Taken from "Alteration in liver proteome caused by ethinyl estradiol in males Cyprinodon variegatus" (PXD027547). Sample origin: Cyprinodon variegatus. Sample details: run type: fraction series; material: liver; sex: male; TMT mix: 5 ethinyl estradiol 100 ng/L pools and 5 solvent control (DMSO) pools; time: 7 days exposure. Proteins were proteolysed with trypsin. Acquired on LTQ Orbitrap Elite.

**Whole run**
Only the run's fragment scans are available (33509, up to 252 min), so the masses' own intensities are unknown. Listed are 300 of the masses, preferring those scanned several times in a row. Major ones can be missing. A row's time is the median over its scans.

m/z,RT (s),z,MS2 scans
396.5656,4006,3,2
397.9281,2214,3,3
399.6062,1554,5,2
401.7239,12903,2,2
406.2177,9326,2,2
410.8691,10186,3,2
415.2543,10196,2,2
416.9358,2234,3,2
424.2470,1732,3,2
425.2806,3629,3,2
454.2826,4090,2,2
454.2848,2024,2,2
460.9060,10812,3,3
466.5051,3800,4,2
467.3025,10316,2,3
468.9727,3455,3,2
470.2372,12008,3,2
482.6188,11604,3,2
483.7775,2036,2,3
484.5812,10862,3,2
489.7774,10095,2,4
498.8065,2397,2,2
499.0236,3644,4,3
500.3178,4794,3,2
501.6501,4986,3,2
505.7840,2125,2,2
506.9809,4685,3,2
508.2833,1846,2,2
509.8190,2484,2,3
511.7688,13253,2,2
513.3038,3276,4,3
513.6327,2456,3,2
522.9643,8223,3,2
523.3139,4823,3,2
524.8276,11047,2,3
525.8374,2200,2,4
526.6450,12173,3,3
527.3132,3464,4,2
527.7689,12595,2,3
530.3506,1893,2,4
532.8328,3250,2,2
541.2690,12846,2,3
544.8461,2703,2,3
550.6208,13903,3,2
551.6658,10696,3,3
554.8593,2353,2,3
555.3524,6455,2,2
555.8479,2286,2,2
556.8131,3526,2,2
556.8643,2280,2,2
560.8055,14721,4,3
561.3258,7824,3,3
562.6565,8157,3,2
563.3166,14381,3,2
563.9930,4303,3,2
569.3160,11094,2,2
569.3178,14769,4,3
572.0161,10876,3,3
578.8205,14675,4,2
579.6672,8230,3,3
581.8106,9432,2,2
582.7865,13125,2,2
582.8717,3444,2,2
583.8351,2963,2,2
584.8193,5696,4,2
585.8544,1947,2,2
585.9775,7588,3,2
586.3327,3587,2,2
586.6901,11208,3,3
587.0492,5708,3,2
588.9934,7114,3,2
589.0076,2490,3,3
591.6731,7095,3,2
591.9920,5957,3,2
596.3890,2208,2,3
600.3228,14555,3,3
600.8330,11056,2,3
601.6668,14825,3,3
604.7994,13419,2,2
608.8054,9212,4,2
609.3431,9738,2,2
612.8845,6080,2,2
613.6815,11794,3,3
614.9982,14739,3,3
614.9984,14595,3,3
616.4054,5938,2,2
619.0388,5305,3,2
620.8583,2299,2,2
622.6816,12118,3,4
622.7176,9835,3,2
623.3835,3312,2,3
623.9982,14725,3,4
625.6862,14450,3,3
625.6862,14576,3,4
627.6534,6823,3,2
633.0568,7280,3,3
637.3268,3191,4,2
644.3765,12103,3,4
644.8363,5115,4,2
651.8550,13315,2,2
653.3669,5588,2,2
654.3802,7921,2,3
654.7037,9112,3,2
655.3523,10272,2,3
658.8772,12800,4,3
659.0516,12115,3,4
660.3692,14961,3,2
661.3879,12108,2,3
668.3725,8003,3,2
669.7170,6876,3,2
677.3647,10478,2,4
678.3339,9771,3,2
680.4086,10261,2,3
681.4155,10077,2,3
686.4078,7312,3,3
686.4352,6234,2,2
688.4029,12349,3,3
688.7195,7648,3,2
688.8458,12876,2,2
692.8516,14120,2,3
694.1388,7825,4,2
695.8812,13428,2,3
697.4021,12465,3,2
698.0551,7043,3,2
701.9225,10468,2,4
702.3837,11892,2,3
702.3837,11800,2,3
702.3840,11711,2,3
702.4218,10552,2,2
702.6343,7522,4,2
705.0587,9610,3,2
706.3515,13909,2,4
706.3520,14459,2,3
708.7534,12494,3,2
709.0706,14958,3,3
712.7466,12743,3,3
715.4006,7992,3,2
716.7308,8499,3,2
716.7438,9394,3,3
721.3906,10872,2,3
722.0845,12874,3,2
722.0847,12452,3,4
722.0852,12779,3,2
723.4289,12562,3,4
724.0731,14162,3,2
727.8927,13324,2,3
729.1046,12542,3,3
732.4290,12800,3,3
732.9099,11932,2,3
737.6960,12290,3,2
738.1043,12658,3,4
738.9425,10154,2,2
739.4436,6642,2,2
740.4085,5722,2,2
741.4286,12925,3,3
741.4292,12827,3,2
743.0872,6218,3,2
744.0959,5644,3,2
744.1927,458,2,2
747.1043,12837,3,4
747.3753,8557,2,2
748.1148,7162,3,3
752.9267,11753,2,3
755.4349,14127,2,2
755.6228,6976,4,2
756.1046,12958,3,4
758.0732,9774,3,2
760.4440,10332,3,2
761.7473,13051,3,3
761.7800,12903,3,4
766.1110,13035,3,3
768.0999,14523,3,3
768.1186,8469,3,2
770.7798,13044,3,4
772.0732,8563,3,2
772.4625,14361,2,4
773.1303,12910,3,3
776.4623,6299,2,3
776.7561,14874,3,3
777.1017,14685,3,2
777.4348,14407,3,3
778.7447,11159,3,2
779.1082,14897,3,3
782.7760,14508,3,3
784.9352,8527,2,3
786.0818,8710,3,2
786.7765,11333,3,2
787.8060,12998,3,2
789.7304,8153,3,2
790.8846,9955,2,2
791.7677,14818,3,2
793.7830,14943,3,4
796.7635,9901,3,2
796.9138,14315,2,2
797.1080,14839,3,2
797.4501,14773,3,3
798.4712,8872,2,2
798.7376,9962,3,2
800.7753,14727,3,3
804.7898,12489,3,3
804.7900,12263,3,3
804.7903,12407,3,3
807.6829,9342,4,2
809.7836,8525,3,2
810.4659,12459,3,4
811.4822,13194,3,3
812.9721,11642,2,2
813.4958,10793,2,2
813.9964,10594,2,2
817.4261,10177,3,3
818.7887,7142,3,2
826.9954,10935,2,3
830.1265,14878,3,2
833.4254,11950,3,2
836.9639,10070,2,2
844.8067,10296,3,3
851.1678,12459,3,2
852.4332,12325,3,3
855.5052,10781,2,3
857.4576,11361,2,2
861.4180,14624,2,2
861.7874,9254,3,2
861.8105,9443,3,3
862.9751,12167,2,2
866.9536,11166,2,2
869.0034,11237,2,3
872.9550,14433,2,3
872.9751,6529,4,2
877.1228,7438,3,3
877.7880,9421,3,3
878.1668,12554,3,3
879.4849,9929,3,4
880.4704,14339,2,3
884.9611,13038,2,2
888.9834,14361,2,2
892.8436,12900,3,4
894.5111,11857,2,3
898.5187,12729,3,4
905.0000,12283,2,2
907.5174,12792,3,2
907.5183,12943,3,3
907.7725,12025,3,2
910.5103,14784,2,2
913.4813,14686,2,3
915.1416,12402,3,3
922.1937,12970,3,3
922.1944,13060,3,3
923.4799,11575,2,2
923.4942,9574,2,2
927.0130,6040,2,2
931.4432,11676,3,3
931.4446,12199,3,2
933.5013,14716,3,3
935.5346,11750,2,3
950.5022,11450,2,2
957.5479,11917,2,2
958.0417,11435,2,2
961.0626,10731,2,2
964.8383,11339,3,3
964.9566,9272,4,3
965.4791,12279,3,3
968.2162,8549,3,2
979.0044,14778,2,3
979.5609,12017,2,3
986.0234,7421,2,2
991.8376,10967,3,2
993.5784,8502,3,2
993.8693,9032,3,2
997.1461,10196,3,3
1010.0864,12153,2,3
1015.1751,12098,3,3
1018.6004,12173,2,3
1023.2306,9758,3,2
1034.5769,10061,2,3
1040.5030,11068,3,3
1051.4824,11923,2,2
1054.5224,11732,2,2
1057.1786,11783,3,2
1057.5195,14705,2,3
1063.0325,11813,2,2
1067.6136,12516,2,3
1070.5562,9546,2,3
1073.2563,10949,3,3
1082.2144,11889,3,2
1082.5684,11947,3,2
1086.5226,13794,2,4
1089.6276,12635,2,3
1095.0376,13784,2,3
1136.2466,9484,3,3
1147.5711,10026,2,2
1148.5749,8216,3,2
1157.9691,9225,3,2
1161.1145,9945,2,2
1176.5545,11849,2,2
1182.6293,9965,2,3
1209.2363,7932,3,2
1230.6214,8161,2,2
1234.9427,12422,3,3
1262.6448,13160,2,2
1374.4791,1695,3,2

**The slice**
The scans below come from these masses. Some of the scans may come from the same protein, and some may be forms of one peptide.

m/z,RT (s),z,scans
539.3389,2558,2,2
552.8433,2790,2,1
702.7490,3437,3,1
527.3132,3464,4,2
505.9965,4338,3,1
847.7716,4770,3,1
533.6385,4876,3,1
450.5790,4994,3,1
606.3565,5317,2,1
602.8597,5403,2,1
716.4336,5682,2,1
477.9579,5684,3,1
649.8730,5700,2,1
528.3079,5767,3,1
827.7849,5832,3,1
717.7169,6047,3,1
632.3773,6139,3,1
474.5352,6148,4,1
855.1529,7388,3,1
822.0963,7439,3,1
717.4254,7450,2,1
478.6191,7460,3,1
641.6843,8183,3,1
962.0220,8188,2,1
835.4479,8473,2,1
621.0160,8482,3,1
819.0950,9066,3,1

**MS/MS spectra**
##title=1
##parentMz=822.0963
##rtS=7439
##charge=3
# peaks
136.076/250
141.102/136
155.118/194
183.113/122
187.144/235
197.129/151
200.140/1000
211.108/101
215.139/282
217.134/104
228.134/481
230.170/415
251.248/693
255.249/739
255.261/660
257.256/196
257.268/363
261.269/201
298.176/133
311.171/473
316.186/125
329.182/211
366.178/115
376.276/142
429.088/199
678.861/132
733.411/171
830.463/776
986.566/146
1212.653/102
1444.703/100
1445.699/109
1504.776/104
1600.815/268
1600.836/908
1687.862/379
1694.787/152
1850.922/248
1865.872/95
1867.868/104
Explained peaks: y1 (376.276), y4 (733.411), y5 (830.463), y6 (986.566), y8 (1212.653), y10 2+ (678.861), y12 (1600.836), y13 (1687.862), y14 (1850.922), b2 (228.134), b3 (329.182), b2-NH3 (211.108), b3-H2O (311.171), a2 (200.140), IT-CO internal (187.144), IT-H2O internal (197.129), IT internal (215.139), TLT-H2O internal (298.176), TLT internal (316.186), imm(Y) (136.076), intact tag (230.170)
Suggested sequence: NITLTAYSPFGSPERPPEMK(tmt) (almost certain, 99%)

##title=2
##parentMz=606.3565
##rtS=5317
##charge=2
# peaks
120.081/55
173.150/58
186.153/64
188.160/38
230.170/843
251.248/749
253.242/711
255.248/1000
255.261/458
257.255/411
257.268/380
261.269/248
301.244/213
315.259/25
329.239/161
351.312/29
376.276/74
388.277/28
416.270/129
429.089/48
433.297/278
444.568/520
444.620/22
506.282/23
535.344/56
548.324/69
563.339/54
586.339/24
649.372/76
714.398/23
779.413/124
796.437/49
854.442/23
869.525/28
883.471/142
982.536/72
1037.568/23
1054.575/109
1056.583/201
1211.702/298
Explained peaks: y1 (376.276), y2 (433.297), y3 (548.324), y4 (649.372), y5 (796.437), y6 (883.471), b1 (329.239), b2 (416.270), b3 (563.339), b5 (779.413), a1 (301.244), a2 (388.277), a3 (535.344), p (1211.702), imm(F) (120.081), intact tag (230.170)
Suggested sequence: (tmt)-VSFTDGK(tmt) (almost certain, 99%)

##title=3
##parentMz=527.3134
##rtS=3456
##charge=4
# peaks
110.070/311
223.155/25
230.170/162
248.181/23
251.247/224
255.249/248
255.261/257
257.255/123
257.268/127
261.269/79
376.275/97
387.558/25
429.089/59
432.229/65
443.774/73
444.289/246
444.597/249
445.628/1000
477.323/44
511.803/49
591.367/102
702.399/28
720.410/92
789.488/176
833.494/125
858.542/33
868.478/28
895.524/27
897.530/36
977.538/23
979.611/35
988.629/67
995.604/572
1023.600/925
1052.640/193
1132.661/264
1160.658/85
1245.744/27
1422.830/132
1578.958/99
Explained peaks: y1 (376.275), y2 (477.323), y3 (591.367), y4 (720.410), y5 (833.494), y11 2+ (895.524), b2 (432.229), b3 (789.488), b4 2+ (443.774), b5 (1023.600), b6 (1160.658), b6 3+ (387.558), y4-H2O (702.399), a5 (995.604), a6 (1132.661), imm(H) (110.070), intact tag (230.170)
Suggested sequence: (tmt)-SDK(tmt)PHHILENTK(tmt) (almost certain, 99%)

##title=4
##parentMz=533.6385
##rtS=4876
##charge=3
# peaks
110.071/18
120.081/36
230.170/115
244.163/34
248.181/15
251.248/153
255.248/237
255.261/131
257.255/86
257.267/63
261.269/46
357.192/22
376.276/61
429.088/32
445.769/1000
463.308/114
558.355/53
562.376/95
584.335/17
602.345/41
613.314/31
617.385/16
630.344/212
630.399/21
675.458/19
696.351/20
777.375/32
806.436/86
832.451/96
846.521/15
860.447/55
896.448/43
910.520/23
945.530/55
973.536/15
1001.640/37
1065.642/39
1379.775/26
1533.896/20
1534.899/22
Explained peaks: y1 (376.276), y2 (463.308), y3 (562.376), y4 (675.458), b3 (630.344), b4 (777.375), b3-NH3 (613.314), b5-CH4SO (860.447), b6-CH4SO (973.536), a3 (602.345), imm(F) (120.081), intact tag (230.170)
Suggested sequence: (tmt)-REDM(ox)FIVSK(tmt) (almost certain, 99%)

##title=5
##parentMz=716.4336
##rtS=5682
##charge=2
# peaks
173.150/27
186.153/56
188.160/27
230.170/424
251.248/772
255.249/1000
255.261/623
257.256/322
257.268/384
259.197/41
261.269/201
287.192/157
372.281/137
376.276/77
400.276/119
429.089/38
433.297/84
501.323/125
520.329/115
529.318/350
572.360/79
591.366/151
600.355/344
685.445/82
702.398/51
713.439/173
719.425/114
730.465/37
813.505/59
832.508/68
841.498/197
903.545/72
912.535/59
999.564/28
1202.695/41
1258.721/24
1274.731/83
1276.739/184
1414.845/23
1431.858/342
Explained peaks: y1 (376.276), y2 (433.297), y3 (520.329), y4 (591.366), y5 (719.425), y6 (832.508), y7 (903.545), b1 (287.192), b2 (400.276), b3 (529.318), b4 (600.355), b5 (713.439), b6 (841.498), b7 (912.535), b8 (999.564), y5-NH3 (702.398), a1 (259.197), a2 (372.281), a3 (501.323), a4 (572.360), a5 (685.445), a6 (813.505), p (1431.858), intact tag (230.170)
Suggested sequence: (tmt)-GLEALQASGK(tmt) (almost certain, 99%)

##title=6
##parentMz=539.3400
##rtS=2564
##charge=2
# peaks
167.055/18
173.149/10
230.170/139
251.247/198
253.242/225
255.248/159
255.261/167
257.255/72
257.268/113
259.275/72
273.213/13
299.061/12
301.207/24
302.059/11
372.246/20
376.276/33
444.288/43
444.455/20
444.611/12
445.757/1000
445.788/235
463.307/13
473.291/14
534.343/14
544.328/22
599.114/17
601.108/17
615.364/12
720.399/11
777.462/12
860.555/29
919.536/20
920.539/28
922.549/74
Explained peaks: y1 (376.276), y2 (463.307), y3 (534.343), y6 (777.462), b1 (301.207), b2 (372.246), b3 (473.291), b4 (544.328), b5 (615.364), a1 (273.213), intact tag (230.170)
Suggested sequence: (tmt)-AATAASK(tmt) (highly likely, 90%)

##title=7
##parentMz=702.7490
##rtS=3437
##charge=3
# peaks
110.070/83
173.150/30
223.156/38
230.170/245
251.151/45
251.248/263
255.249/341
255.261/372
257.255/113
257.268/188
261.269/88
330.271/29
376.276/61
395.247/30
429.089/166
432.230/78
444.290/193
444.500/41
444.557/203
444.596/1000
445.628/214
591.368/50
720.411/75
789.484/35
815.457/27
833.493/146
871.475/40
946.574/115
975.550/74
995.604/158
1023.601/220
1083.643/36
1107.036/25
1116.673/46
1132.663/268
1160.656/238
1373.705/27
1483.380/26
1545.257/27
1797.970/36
The same neutral mass as scan 3, in a different charge state and at about the same time. Recurring here: scan 3's b2, b3, b5, b6, y1, y3, y4 and y5.
Explained peaks: y1 (376.276), y3 (591.368), y4 (720.411), y5 (833.493), y6 (946.574), y7 (1083.643), b2 (432.230), b3 (789.484), b3 2+ (395.247), b5 (1023.601), b6 (1160.656), b10 2+ (815.457), a5 (995.604), a6 (1132.663), imm(H) (110.070), intact tag (230.170)
Suggested sequence: (tmt)-SDK(tmt)PHHILENTK(tmt) (almost certain, 99%)

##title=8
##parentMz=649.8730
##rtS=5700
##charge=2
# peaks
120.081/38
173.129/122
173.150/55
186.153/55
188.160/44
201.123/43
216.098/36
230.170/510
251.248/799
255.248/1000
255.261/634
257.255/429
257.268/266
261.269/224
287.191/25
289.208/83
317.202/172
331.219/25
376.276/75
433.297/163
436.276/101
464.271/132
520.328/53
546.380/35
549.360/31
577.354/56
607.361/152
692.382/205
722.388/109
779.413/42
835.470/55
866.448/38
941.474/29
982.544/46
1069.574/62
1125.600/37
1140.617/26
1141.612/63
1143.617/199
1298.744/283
Explained peaks: y1 (376.276), y2 (433.297), y3 (520.328), y4 (607.361), y5 (722.388), y6 (835.470), y7 (982.544), b1 (317.202), b2 (464.271), b3 (577.354), b4 (692.382), b5 (779.413), b6 (866.448), a1 (289.208), a2 (436.276), a3 (549.360), p (1298.744), imm(F) (120.081), intact tag (230.170)
Suggested sequence: (tmt)-SFLDSSGK(tmt) (almost certain, 99%)

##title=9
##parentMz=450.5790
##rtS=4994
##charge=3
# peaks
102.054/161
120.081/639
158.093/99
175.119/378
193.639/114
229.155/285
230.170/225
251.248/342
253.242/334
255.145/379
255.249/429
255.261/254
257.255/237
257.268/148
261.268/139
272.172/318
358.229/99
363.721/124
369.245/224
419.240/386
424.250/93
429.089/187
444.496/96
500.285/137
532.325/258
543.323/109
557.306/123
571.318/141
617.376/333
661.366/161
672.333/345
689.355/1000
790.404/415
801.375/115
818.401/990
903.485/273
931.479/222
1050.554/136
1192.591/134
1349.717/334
Explained peaks: y1 (175.119), y2 (272.172), y3 (419.240), y4 (532.325), y5 (661.366), b1 2+ (193.639), b4 (689.355), b5 (818.401), b6 (931.479), y1-NH3 (158.093), y2-NH3 (255.145), b2-NH3 (500.285), b3-NH3 (557.306), b4-NH3 (672.333), b5-NH3 (801.375), a5 (790.404), a6 (903.485), p (1349.717), imm(E) (102.054), imm(F) (120.081), intact tag (230.170)
Suggested sequence: (tmt)-RMGDELFPR (almost certain, 99%)

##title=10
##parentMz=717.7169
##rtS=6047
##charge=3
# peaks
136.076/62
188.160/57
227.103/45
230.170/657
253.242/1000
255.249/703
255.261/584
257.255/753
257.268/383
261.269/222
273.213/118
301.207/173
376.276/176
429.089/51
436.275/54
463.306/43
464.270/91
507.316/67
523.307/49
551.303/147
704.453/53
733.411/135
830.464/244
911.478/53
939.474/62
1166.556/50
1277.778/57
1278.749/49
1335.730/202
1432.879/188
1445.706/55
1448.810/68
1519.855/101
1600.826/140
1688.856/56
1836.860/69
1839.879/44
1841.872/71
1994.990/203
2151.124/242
Against scan 1, the neutral mass is about 313.14 Da lighter. Recurring here: scan 1's y1, y4, y5 and y12.
Explained peaks: y1 (376.276), y2 (507.316), y4 (733.411), y5 (830.464), y12 (1600.826), b1 (301.207), b2 (464.270), b3 (551.303), b7 (939.474), a1 (273.213), a2 (436.275), a3 (523.307), a7 (911.478), p (2151.124), imm(Y) (136.076), intact tag (230.170)
Suggested sequence: (tmt)-AYSPFGSPERPPEMK(tmt) (almost certain, 99%)

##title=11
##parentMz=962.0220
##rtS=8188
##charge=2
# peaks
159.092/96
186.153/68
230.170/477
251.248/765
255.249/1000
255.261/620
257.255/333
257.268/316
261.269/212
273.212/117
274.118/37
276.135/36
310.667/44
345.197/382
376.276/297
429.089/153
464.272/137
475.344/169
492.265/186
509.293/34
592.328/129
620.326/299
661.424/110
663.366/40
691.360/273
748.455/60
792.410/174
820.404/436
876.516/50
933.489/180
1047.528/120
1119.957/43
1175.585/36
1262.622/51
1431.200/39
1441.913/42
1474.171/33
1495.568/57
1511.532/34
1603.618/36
Explained peaks: y1 (376.276), y2 (475.344), y3 (661.424), y4 (748.455), y5 (876.516), b1 (345.197), b2 (492.265), b3 (620.326), b4 (691.360), b5 (820.404), b6 (933.489), b7 (1047.528), b8 (1175.585), b9 (1262.622), a2 (464.272), a3 (592.328), a4 (663.366), a5 (792.410), imm(W) (159.092), intact tag (230.170)
Suggested sequence: (tmt)-DFQAELNQSWVK(tmt) (almost certain, 99%)

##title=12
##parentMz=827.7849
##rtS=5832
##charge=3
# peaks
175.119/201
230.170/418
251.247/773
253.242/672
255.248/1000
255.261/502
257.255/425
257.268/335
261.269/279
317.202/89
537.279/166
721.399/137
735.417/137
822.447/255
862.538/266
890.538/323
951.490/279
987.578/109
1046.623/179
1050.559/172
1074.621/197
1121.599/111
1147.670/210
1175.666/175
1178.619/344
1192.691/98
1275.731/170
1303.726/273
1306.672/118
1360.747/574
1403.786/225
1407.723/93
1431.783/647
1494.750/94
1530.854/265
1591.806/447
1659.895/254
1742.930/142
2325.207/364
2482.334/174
Explained peaks: y1 (175.119), y5 (537.279), y7 (721.399), y8 (822.447), y9 (951.490), y10 (1050.559), y11 (1121.599), y12 (1178.619), y13 (1306.672), y14 (1407.723), y15 (1494.750), y16 (1591.806), b1 (317.202), b4 (890.538), b5 (987.578), b6 (1074.621), b7 (1175.666), b8 (1303.726), b9 (1360.747), b10 (1431.783), b11 (1530.854), b12 (1659.895), b13-H2O (1742.930), a4 (862.538), a6 (1046.623), a7 (1147.670), a8 (1275.731), a10 (1403.786), intact tag (230.170)
Suggested sequence: (tmt)-SSK(tmt)EPSTQGAVETAIAAGYR (almost certain, 99%)

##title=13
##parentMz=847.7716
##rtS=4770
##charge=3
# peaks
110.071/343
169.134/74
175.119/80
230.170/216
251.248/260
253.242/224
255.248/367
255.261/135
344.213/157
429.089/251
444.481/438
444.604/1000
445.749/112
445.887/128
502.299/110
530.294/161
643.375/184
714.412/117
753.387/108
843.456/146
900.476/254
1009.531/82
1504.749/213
Explained peaks: y1 (175.119), y11 (1504.749), b1 (344.213), b2 (530.294), b3 (643.375), b4 (714.412), b5 (843.456), b6 (900.476), a2 (502.299), imm(H) (110.071), intact tag (230.170)
Suggested sequence: (tmt)-NWLAEGHPVTSDC(cam)SK(tmt)PER (highly likely, 90%)

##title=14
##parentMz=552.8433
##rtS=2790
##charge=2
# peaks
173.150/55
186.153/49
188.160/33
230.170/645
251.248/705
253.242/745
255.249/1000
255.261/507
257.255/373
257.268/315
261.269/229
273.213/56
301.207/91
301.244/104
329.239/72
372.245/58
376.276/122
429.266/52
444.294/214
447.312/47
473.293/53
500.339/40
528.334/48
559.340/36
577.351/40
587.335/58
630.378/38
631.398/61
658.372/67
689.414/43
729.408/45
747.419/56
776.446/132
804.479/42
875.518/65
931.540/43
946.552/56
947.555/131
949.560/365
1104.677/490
Explained peaks: y1 (376.276), y2 (447.312), y5 (689.414), y6 (776.446), b1 (329.239), b3 (473.293), b4 (587.335), b5 (658.372), b6 (729.408), y3-H2O (500.339), a1 (301.244), a4 (559.340), a5 (630.378), p (1104.677), intact tag (230.170)
Suggested sequence: (tmt)-VSGNAAK(tmt) (highly likely, 85%)

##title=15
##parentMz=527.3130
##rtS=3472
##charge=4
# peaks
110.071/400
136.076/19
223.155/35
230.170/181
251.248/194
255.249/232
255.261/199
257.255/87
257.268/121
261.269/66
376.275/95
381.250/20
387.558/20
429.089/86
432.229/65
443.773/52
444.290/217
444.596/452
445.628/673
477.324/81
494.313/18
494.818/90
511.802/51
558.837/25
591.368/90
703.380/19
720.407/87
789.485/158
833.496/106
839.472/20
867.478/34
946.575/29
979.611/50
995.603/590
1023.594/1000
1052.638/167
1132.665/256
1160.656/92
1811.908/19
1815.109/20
Same precursor as scan 3 and at about the same time. Recurring here: that scan's b5, b6, b6 3+, y1, y2, y3, y4 and y5.
Explained peaks: y1 (376.275), y2 (477.324), y3 (591.368), y4 (720.407), y5 (833.496), y6 (946.575), b2 (432.229), b3 (789.485), b4 2+ (443.773), b5 (1023.594), b6 (1160.656), b6 3+ (387.558), y4-NH3 (703.380), a5 (995.603), a6 (1132.665), imm(H) (110.071), intact tag (230.170)
Suggested sequence: (tmt)-SDK(tmt)PHHILENTK(tmt) (almost certain, 99%)

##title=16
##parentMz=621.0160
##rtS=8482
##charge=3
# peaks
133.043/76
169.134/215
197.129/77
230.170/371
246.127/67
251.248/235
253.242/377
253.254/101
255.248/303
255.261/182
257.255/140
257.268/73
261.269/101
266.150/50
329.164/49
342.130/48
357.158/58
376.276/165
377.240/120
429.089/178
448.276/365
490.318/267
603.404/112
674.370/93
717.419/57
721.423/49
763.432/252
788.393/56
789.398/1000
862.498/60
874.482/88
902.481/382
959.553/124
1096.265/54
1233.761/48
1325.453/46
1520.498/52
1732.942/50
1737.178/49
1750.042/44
Explained peaks: y1 (376.276), y2 (490.318), y3 (603.404), y4 (763.432), y5 (862.498), y6 (959.553), b1 (377.240), b2 (448.276), b4 (674.370), b5 (789.398), b6 (902.481), a6 (874.482), PV-CO internal (169.134), PV internal (197.129), PED internal (342.130), PVC(cam) internal (357.158), imm(C(cam)) (133.043), intact tag (230.170)
Suggested sequence: (tmt)-FAPEDIPVC(cam)LNK(tmt) (almost certain, 99%)

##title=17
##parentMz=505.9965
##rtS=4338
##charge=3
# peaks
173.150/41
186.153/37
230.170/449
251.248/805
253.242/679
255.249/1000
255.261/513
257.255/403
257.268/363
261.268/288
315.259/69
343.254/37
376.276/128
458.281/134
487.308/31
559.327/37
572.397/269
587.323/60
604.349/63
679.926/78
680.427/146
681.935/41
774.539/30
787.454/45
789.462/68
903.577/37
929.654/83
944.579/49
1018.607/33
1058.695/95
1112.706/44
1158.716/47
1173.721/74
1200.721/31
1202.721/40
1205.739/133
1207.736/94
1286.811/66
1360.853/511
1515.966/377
Explained peaks: y1 (376.276), y3 (572.397), y4 (929.654), y5 (1058.695), y6 (1173.721), b1 (343.254), b2 (458.281), b3 (587.323), b4 (944.579), a1 (315.259), a3 (559.327), p (1515.966), intact tag (230.170)
Suggested sequence: (tmt)-IDEK(tmt)PVK(tmt) (highly likely, 90%)

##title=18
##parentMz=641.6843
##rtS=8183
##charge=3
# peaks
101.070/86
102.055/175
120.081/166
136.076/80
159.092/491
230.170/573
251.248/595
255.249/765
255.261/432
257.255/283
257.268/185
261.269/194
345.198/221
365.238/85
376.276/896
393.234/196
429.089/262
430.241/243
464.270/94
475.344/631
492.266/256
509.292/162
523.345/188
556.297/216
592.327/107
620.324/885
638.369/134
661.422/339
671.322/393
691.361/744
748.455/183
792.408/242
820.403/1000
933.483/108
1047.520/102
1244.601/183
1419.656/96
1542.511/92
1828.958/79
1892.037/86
Same neutral mass as scan 11, at another charge and at about the same time. Recurring here: scan 11's b4, b5, b6, b7, y1, y2, y3 and y4.
Explained peaks: y1 (376.276), y2 (475.344), y3 (661.422), y4 (748.455), b1 (345.198), b2 (492.266), b3 (620.324), b4 (691.361), b5 (820.403), b6 (933.483), b7 (1047.520), b9-H2O (1244.601), a2 (464.270), a3 (592.327), a5 (792.408), imm(Q) (101.070), imm(E) (102.055), imm(F) (120.081), imm(W) (159.092), intact tag (230.170)
Suggested sequence: (tmt)-DFQAELNQSWVK(tmt) (almost certain, 99%)

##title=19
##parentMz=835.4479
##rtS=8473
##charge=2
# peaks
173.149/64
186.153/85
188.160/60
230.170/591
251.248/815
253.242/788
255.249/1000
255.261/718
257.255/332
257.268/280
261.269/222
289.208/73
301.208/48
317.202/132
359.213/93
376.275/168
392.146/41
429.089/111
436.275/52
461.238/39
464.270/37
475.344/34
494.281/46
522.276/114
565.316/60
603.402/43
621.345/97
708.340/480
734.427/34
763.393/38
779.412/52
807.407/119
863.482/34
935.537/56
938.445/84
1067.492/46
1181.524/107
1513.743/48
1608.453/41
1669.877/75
Explained peaks: y1 (376.275), y3 (603.402), y5 (863.482), b1 (317.202), b2 (464.270), b4 (708.340), b5 (807.407), b6 (938.445), b7 (1067.492), b8 (1181.524), a1 (289.208), a2 (436.275), a3 (565.316), a5 (779.412), p (1669.877), intact tag (230.170)
Suggested sequence: (tmt)-SFEDVMENIK(tmt) (almost certain, 99%)

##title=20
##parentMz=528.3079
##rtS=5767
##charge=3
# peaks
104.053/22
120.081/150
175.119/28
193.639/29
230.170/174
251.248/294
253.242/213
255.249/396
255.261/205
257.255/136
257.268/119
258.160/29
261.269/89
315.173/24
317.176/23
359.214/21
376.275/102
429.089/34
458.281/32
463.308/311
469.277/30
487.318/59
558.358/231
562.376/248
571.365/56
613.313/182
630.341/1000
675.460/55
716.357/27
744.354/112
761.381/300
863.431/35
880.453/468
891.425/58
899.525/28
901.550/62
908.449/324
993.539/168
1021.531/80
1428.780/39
Compared with scan 4, this peptide measures about 15.99 Da lighter. Shared peaks include that scan's b3, y1, y2, y3 and y4. Moved by the same mass: that scan's b4 to 761.381.
Explained peaks: y1 (376.275), y2 (463.308), y3 (562.376), y4 (675.460), b1 2+ (193.639), b2 2+ (258.160), b3 (630.341), b4 (761.381), b5 (908.449), b6 (1021.531), b3-NH3 (613.313), b4-NH3 (744.354), b5-NH3 (891.425), a2 (487.318), a5 (880.453), a6 (993.539), imm(M) (104.053), imm(F) (120.081), intact tag (230.170)
Suggested sequence: (tmt)-REDMFIVSK(tmt) (almost certain, 99%)

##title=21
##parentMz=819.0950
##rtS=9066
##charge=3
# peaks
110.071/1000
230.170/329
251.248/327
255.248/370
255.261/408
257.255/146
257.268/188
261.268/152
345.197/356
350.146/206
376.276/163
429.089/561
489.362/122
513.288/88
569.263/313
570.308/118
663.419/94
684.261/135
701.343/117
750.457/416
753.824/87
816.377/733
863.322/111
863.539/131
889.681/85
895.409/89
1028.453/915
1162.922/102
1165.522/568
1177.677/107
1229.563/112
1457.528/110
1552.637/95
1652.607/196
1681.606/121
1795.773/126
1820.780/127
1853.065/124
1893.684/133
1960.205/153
Explained peaks: y1 (376.276), y2 (489.362), y4 (663.419), y5 (750.457), y6 (863.539), y8 (1177.677), b1 (345.197), b3 (513.288), b4 (570.308), b5 (701.343), b6 (816.377), b8 (1028.453), b9 (1165.522), b7-H2O (895.409), PDH internal (350.146), imm(H) (110.071), intact tag (230.170)
Suggested sequence: (tmt)-DPAGMDPDHIWQLSSSLK(tmt) (almost certain, 99%)

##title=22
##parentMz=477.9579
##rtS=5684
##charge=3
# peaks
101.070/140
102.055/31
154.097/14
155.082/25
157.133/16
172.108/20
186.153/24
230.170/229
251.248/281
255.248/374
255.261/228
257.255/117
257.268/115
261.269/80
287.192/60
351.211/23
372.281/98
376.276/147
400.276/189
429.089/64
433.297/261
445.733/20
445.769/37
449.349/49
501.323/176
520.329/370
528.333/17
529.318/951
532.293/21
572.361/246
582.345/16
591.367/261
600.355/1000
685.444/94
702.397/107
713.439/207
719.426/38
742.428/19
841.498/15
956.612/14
The same neutral mass as scan 5, in a different charge state and at about the same time. Shared peaks include that scan's b4, b5, b6, y1, y2, y3, y4 and y5.
Explained peaks: y1 (376.276), y2 (433.297), y3 (520.329), y4 (591.367), y5 (719.426), b1 (287.192), b2 (400.276), b3 (529.318), b4 (600.355), b5 (713.439), b6 (841.498), y5-NH3 (702.397), y5-H2O 2+ (351.211), b4-H2O (582.345), a2 (372.281), a3 (501.323), a4 (572.361), a5 (685.444), imm(Q) (101.070), imm(E) (102.055), intact tag (230.170)
Suggested sequence: (tmt)-GLEALQASGK(tmt) (almost certain, 99%)

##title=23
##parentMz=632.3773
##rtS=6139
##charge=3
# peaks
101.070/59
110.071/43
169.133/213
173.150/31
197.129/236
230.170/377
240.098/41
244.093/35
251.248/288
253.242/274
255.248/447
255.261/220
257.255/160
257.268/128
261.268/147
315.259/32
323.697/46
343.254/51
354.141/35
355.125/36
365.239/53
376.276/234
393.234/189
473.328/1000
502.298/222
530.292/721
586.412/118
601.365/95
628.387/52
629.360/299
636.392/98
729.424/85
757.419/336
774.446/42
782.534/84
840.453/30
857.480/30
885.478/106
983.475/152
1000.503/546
Explained peaks: y1 (376.276), y2 (473.328), y3 (586.412), y5 (782.534), b1 (393.234), b2 (530.292), b3 (629.360), b4 (757.419), b5 (885.478), b6 (1000.503), b6-NH3 (983.475), a1 (365.239), a2 (502.298), a3 (601.365), a4 (729.424), a5 (857.480), PV-CO internal (169.133), PV internal (197.129), QD internal (244.093), imm(Q) (101.070), imm(H) (110.071), intact tag (230.170)
Suggested sequence: (tmt)-YHVQQDIPVIPK(tmt) (almost certain, 99%)

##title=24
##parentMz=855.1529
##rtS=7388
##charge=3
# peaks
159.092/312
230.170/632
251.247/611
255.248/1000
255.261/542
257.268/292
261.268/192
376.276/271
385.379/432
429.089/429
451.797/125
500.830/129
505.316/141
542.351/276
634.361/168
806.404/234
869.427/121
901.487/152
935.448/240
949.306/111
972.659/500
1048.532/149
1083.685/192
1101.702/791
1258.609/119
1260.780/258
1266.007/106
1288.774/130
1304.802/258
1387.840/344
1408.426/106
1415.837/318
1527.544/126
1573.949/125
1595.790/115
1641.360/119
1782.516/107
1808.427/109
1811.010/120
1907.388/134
Explained peaks: y1 (376.276), y2 (505.316), y3 (634.361), y5 (806.404), y6 (935.448), y7 (1048.532), b6 2+ (500.830), b7 (1101.702), b9 (1415.837), b7-H2O (1083.685), b7-H2O 2+ (542.351), a9 (1387.840), imm(W) (159.092), intact tag (230.170)
Suggested sequence: (tmt)-IK(tmt)GGSVTWQVLEGDEEK(tmt) with an M+1 precursor (almost certain, 99%)

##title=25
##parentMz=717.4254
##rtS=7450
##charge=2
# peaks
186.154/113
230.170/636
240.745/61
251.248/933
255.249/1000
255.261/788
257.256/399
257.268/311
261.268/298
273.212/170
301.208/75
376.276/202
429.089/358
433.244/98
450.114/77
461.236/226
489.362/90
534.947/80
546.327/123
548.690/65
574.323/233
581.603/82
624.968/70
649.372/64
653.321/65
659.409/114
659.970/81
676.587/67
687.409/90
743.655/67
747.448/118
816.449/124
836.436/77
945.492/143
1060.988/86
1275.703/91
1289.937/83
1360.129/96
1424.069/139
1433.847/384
Explained peaks: y1 (376.276), y2 (489.362), y4 (747.448), b1 (301.208), b2 (461.236), b3 (574.323), b4 (687.409), b5 (816.449), b6 (945.492), a1 (273.212), a2 (433.244), a3 (546.327), a4 (659.409), p (1433.847), intact tag (230.170)
Suggested sequence: (tmt)-AC(cam)LLEEIK(tmt) (almost certain, 99%)

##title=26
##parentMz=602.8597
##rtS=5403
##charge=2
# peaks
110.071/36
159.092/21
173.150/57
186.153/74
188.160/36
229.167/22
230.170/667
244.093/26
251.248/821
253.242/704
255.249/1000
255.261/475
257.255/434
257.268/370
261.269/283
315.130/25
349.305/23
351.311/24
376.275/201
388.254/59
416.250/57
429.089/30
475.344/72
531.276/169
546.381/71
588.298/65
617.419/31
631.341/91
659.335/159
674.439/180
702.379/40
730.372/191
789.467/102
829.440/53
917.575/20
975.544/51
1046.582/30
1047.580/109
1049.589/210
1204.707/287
Explained peaks: y1 (376.275), y2 (475.344), y3 (546.381), y4 (617.419), y5 (674.439), y6 (789.467), b1 (416.250), b2 (531.276), b3 (588.298), b4 (659.335), b5 (730.372), b6 (829.440), a1 (388.254), a4 (631.341), a5 (702.379), p (1204.707), imm(W) (159.092), intact tag (230.170)
Suggested sequence: (tmt)-WDGAAVK(tmt) (almost certain, 99%)

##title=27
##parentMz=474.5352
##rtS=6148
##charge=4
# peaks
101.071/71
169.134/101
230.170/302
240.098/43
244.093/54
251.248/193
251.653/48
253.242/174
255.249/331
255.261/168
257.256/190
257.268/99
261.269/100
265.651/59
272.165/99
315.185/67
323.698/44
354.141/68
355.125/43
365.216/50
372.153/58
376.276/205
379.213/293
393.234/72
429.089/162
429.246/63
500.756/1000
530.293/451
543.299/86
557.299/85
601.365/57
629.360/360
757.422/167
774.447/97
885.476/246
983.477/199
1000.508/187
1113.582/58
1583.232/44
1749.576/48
The same neutral mass as scan 23, at another charge and at about the same time. Recurring here: scan 23's b1, b2, b3, b4, b5, b6 and y1.
Explained peaks: y1 (376.276), b1 (393.234), b2 (530.293), b2 2+ (265.651), b3 (629.360), b3 2+ (315.185), b4 (757.422), b4 2+ (379.213), b5 (885.476), b6 (1000.508), b6 2+ (500.756), b7 (1113.582), b7 2+ (557.299), b6-NH3 (983.477), a3 (601.365), QD internal (244.093), QQD internal (372.153), imm(Q) (101.071), intact tag (230.170)
Suggested sequence: (tmt)-YHVQQDIPVIPK(tmt) (almost certain, 99%)

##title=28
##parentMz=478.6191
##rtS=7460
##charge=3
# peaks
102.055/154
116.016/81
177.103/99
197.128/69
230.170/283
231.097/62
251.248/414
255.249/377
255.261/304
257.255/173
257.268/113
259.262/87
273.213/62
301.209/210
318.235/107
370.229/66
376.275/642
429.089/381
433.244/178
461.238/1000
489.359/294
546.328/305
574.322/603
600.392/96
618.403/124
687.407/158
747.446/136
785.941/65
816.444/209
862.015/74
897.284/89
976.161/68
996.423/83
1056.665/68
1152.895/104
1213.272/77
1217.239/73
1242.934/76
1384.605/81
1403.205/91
Same neutral mass as scan 25, at another charge and at about the same time. The peaks in common include scan 25's b1, b2, b3, b4, b5, y1, y2 and y4.
Explained peaks: y1 (376.275), y2 (489.359), y3 (618.403), y4 (747.446), b1 (301.209), b2 (461.238), b3 (574.322), b4 (687.407), b5 (816.444), y3-H2O (600.392), a1 (273.213), a2 (433.244), a3 (546.328), imm(E) (102.055), intact tag (230.170)
Suggested sequence: (tmt)-AC(cam)LLEEIK(tmt) (almost certain, 99%)

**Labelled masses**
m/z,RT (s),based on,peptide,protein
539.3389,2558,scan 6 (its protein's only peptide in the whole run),(tmt)-AATAASK(tmt),Nucleolar and coiled-body phosphoprotein 1 (A0A3Q2DQP5) (rests on one peptide)
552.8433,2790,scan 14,(tmt)-VSGNAAK(tmt),-
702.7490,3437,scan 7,(tmt)-SDK(tmt)PHHILENTK(tmt),alcohol dehydrogenase (NADP(+)) (A0A3Q2DG47)
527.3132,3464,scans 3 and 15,(tmt)-SDK(tmt)PHHILENTK(tmt),alcohol dehydrogenase (NADP(+)) (A0A3Q2DG47)
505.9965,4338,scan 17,(tmt)-IDEK(tmt)PVK(tmt),Signal peptidase complex subunit 2 (A0A3Q2DFQ4)
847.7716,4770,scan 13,(tmt)-NWLAEGHPVTSDC(cam)SK(tmt)PER,Sulfurtransferase (A0A3Q2FFJ3)
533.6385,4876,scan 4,(tmt)-REDM(ox)FIVSK(tmt),alcohol dehydrogenase (NADP(+)) (A0A3Q2DG47)
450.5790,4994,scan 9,(tmt)-RMGDELFPR,alcohol dehydrogenase (NADP(+)) (A0A3Q2DG47)
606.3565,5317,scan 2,(tmt)-VSFTDGK(tmt),Signal peptidase complex subunit 2 (A0A3Q2DFQ4)
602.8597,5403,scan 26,(tmt)-WDGAAVK(tmt),Signal peptidase complex subunit 2 (A0A3Q2DFQ4)
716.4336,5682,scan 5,(tmt)-GLEALQASGK(tmt),alcohol dehydrogenase (NADP(+)) (A0A3Q2DG47)
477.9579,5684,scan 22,(tmt)-GLEALQASGK(tmt),alcohol dehydrogenase (NADP(+)) (A0A3Q2DG47)
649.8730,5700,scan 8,(tmt)-SFLDSSGK(tmt),a variant or close relative of Sulfurtransferase (A0A3Q2FFJ3)
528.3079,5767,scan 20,(tmt)-REDMFIVSK(tmt),alcohol dehydrogenase (NADP(+)) (A0A3Q2DG47)
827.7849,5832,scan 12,(tmt)-SSK(tmt)EPSTQGAVETAIAAGYR,alcohol dehydrogenase (NADP(+)) (A0A3Q2DG47)
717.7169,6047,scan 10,(tmt)-AYSPFGSPERPPEMK(tmt),alcohol dehydrogenase (NADP(+)) (A0A3Q2DG47)
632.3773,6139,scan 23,(tmt)-YHVQQDIPVIPK(tmt),alcohol dehydrogenase (NADP(+)) (A0A3Q2DG47)
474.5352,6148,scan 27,(tmt)-YHVQQDIPVIPK(tmt),alcohol dehydrogenase (NADP(+)) (A0A3Q2DG47)
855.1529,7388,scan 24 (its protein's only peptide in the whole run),(tmt)-IK(tmt)GGSVTWQVLEGDEEK(tmt) with an M+1 precursor,Small RNA binding exonuclease protection factor La (A0A3Q2EHP2) (rests on one peptide)
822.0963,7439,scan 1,NITLTAYSPFGSPERPPEMK(tmt),alcohol dehydrogenase (NADP(+)) (A0A3Q2DG47)
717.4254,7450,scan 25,(tmt)-AC(cam)LLEEIK(tmt),alcohol dehydrogenase (NADP(+)) (A0A3Q2DG47)
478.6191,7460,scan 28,(tmt)-AC(cam)LLEEIK(tmt),alcohol dehydrogenase (NADP(+)) (A0A3Q2DG47)
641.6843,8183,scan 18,(tmt)-DFQAELNQSWVK(tmt),Sulfurtransferase (A0A3Q2FFJ3)
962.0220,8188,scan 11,(tmt)-DFQAELNQSWVK(tmt),Sulfurtransferase (A0A3Q2FFJ3)
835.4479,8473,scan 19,(tmt)-SFEDVMENIK(tmt),Sulfurtransferase (A0A3Q2FFJ3)
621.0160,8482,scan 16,(tmt)-FAPEDIPVC(cam)LNK(tmt),alcohol dehydrogenase (NADP(+)) (A0A3Q2DG47)
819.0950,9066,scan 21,(tmt)-DPAGMDPDHIWQLSSSLK(tmt),Signal peptidase complex subunit 2 (A0A3Q2DFQ4)

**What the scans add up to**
- Scans 1, 3, 4, 5, 7, 9, 10, 12, 15, 16, 20, 22, 23, 25, 27 and 28: 10 peptides of alcohol dehydrogenase (NADP(+)) (A0A3Q2DG47). These scans cover residues 28-47, 76-84, 90-101, 124-132, 150-159, 208-227, 260-283 and 306-313 of its 321 residues.
- Scans 2, 17, 21 and 26: 4 peptides of Signal peptidase complex subunit 2 (A0A3Q2DFQ4). These scans cover residues 16-22, 26-32, 122-139 and 149-155 of its 201 residues.
- Scans 8, 11, 13, 18 and 19: 4 peptides of Sulfurtransferase (A0A3Q2FFJ3) or of its close relatives.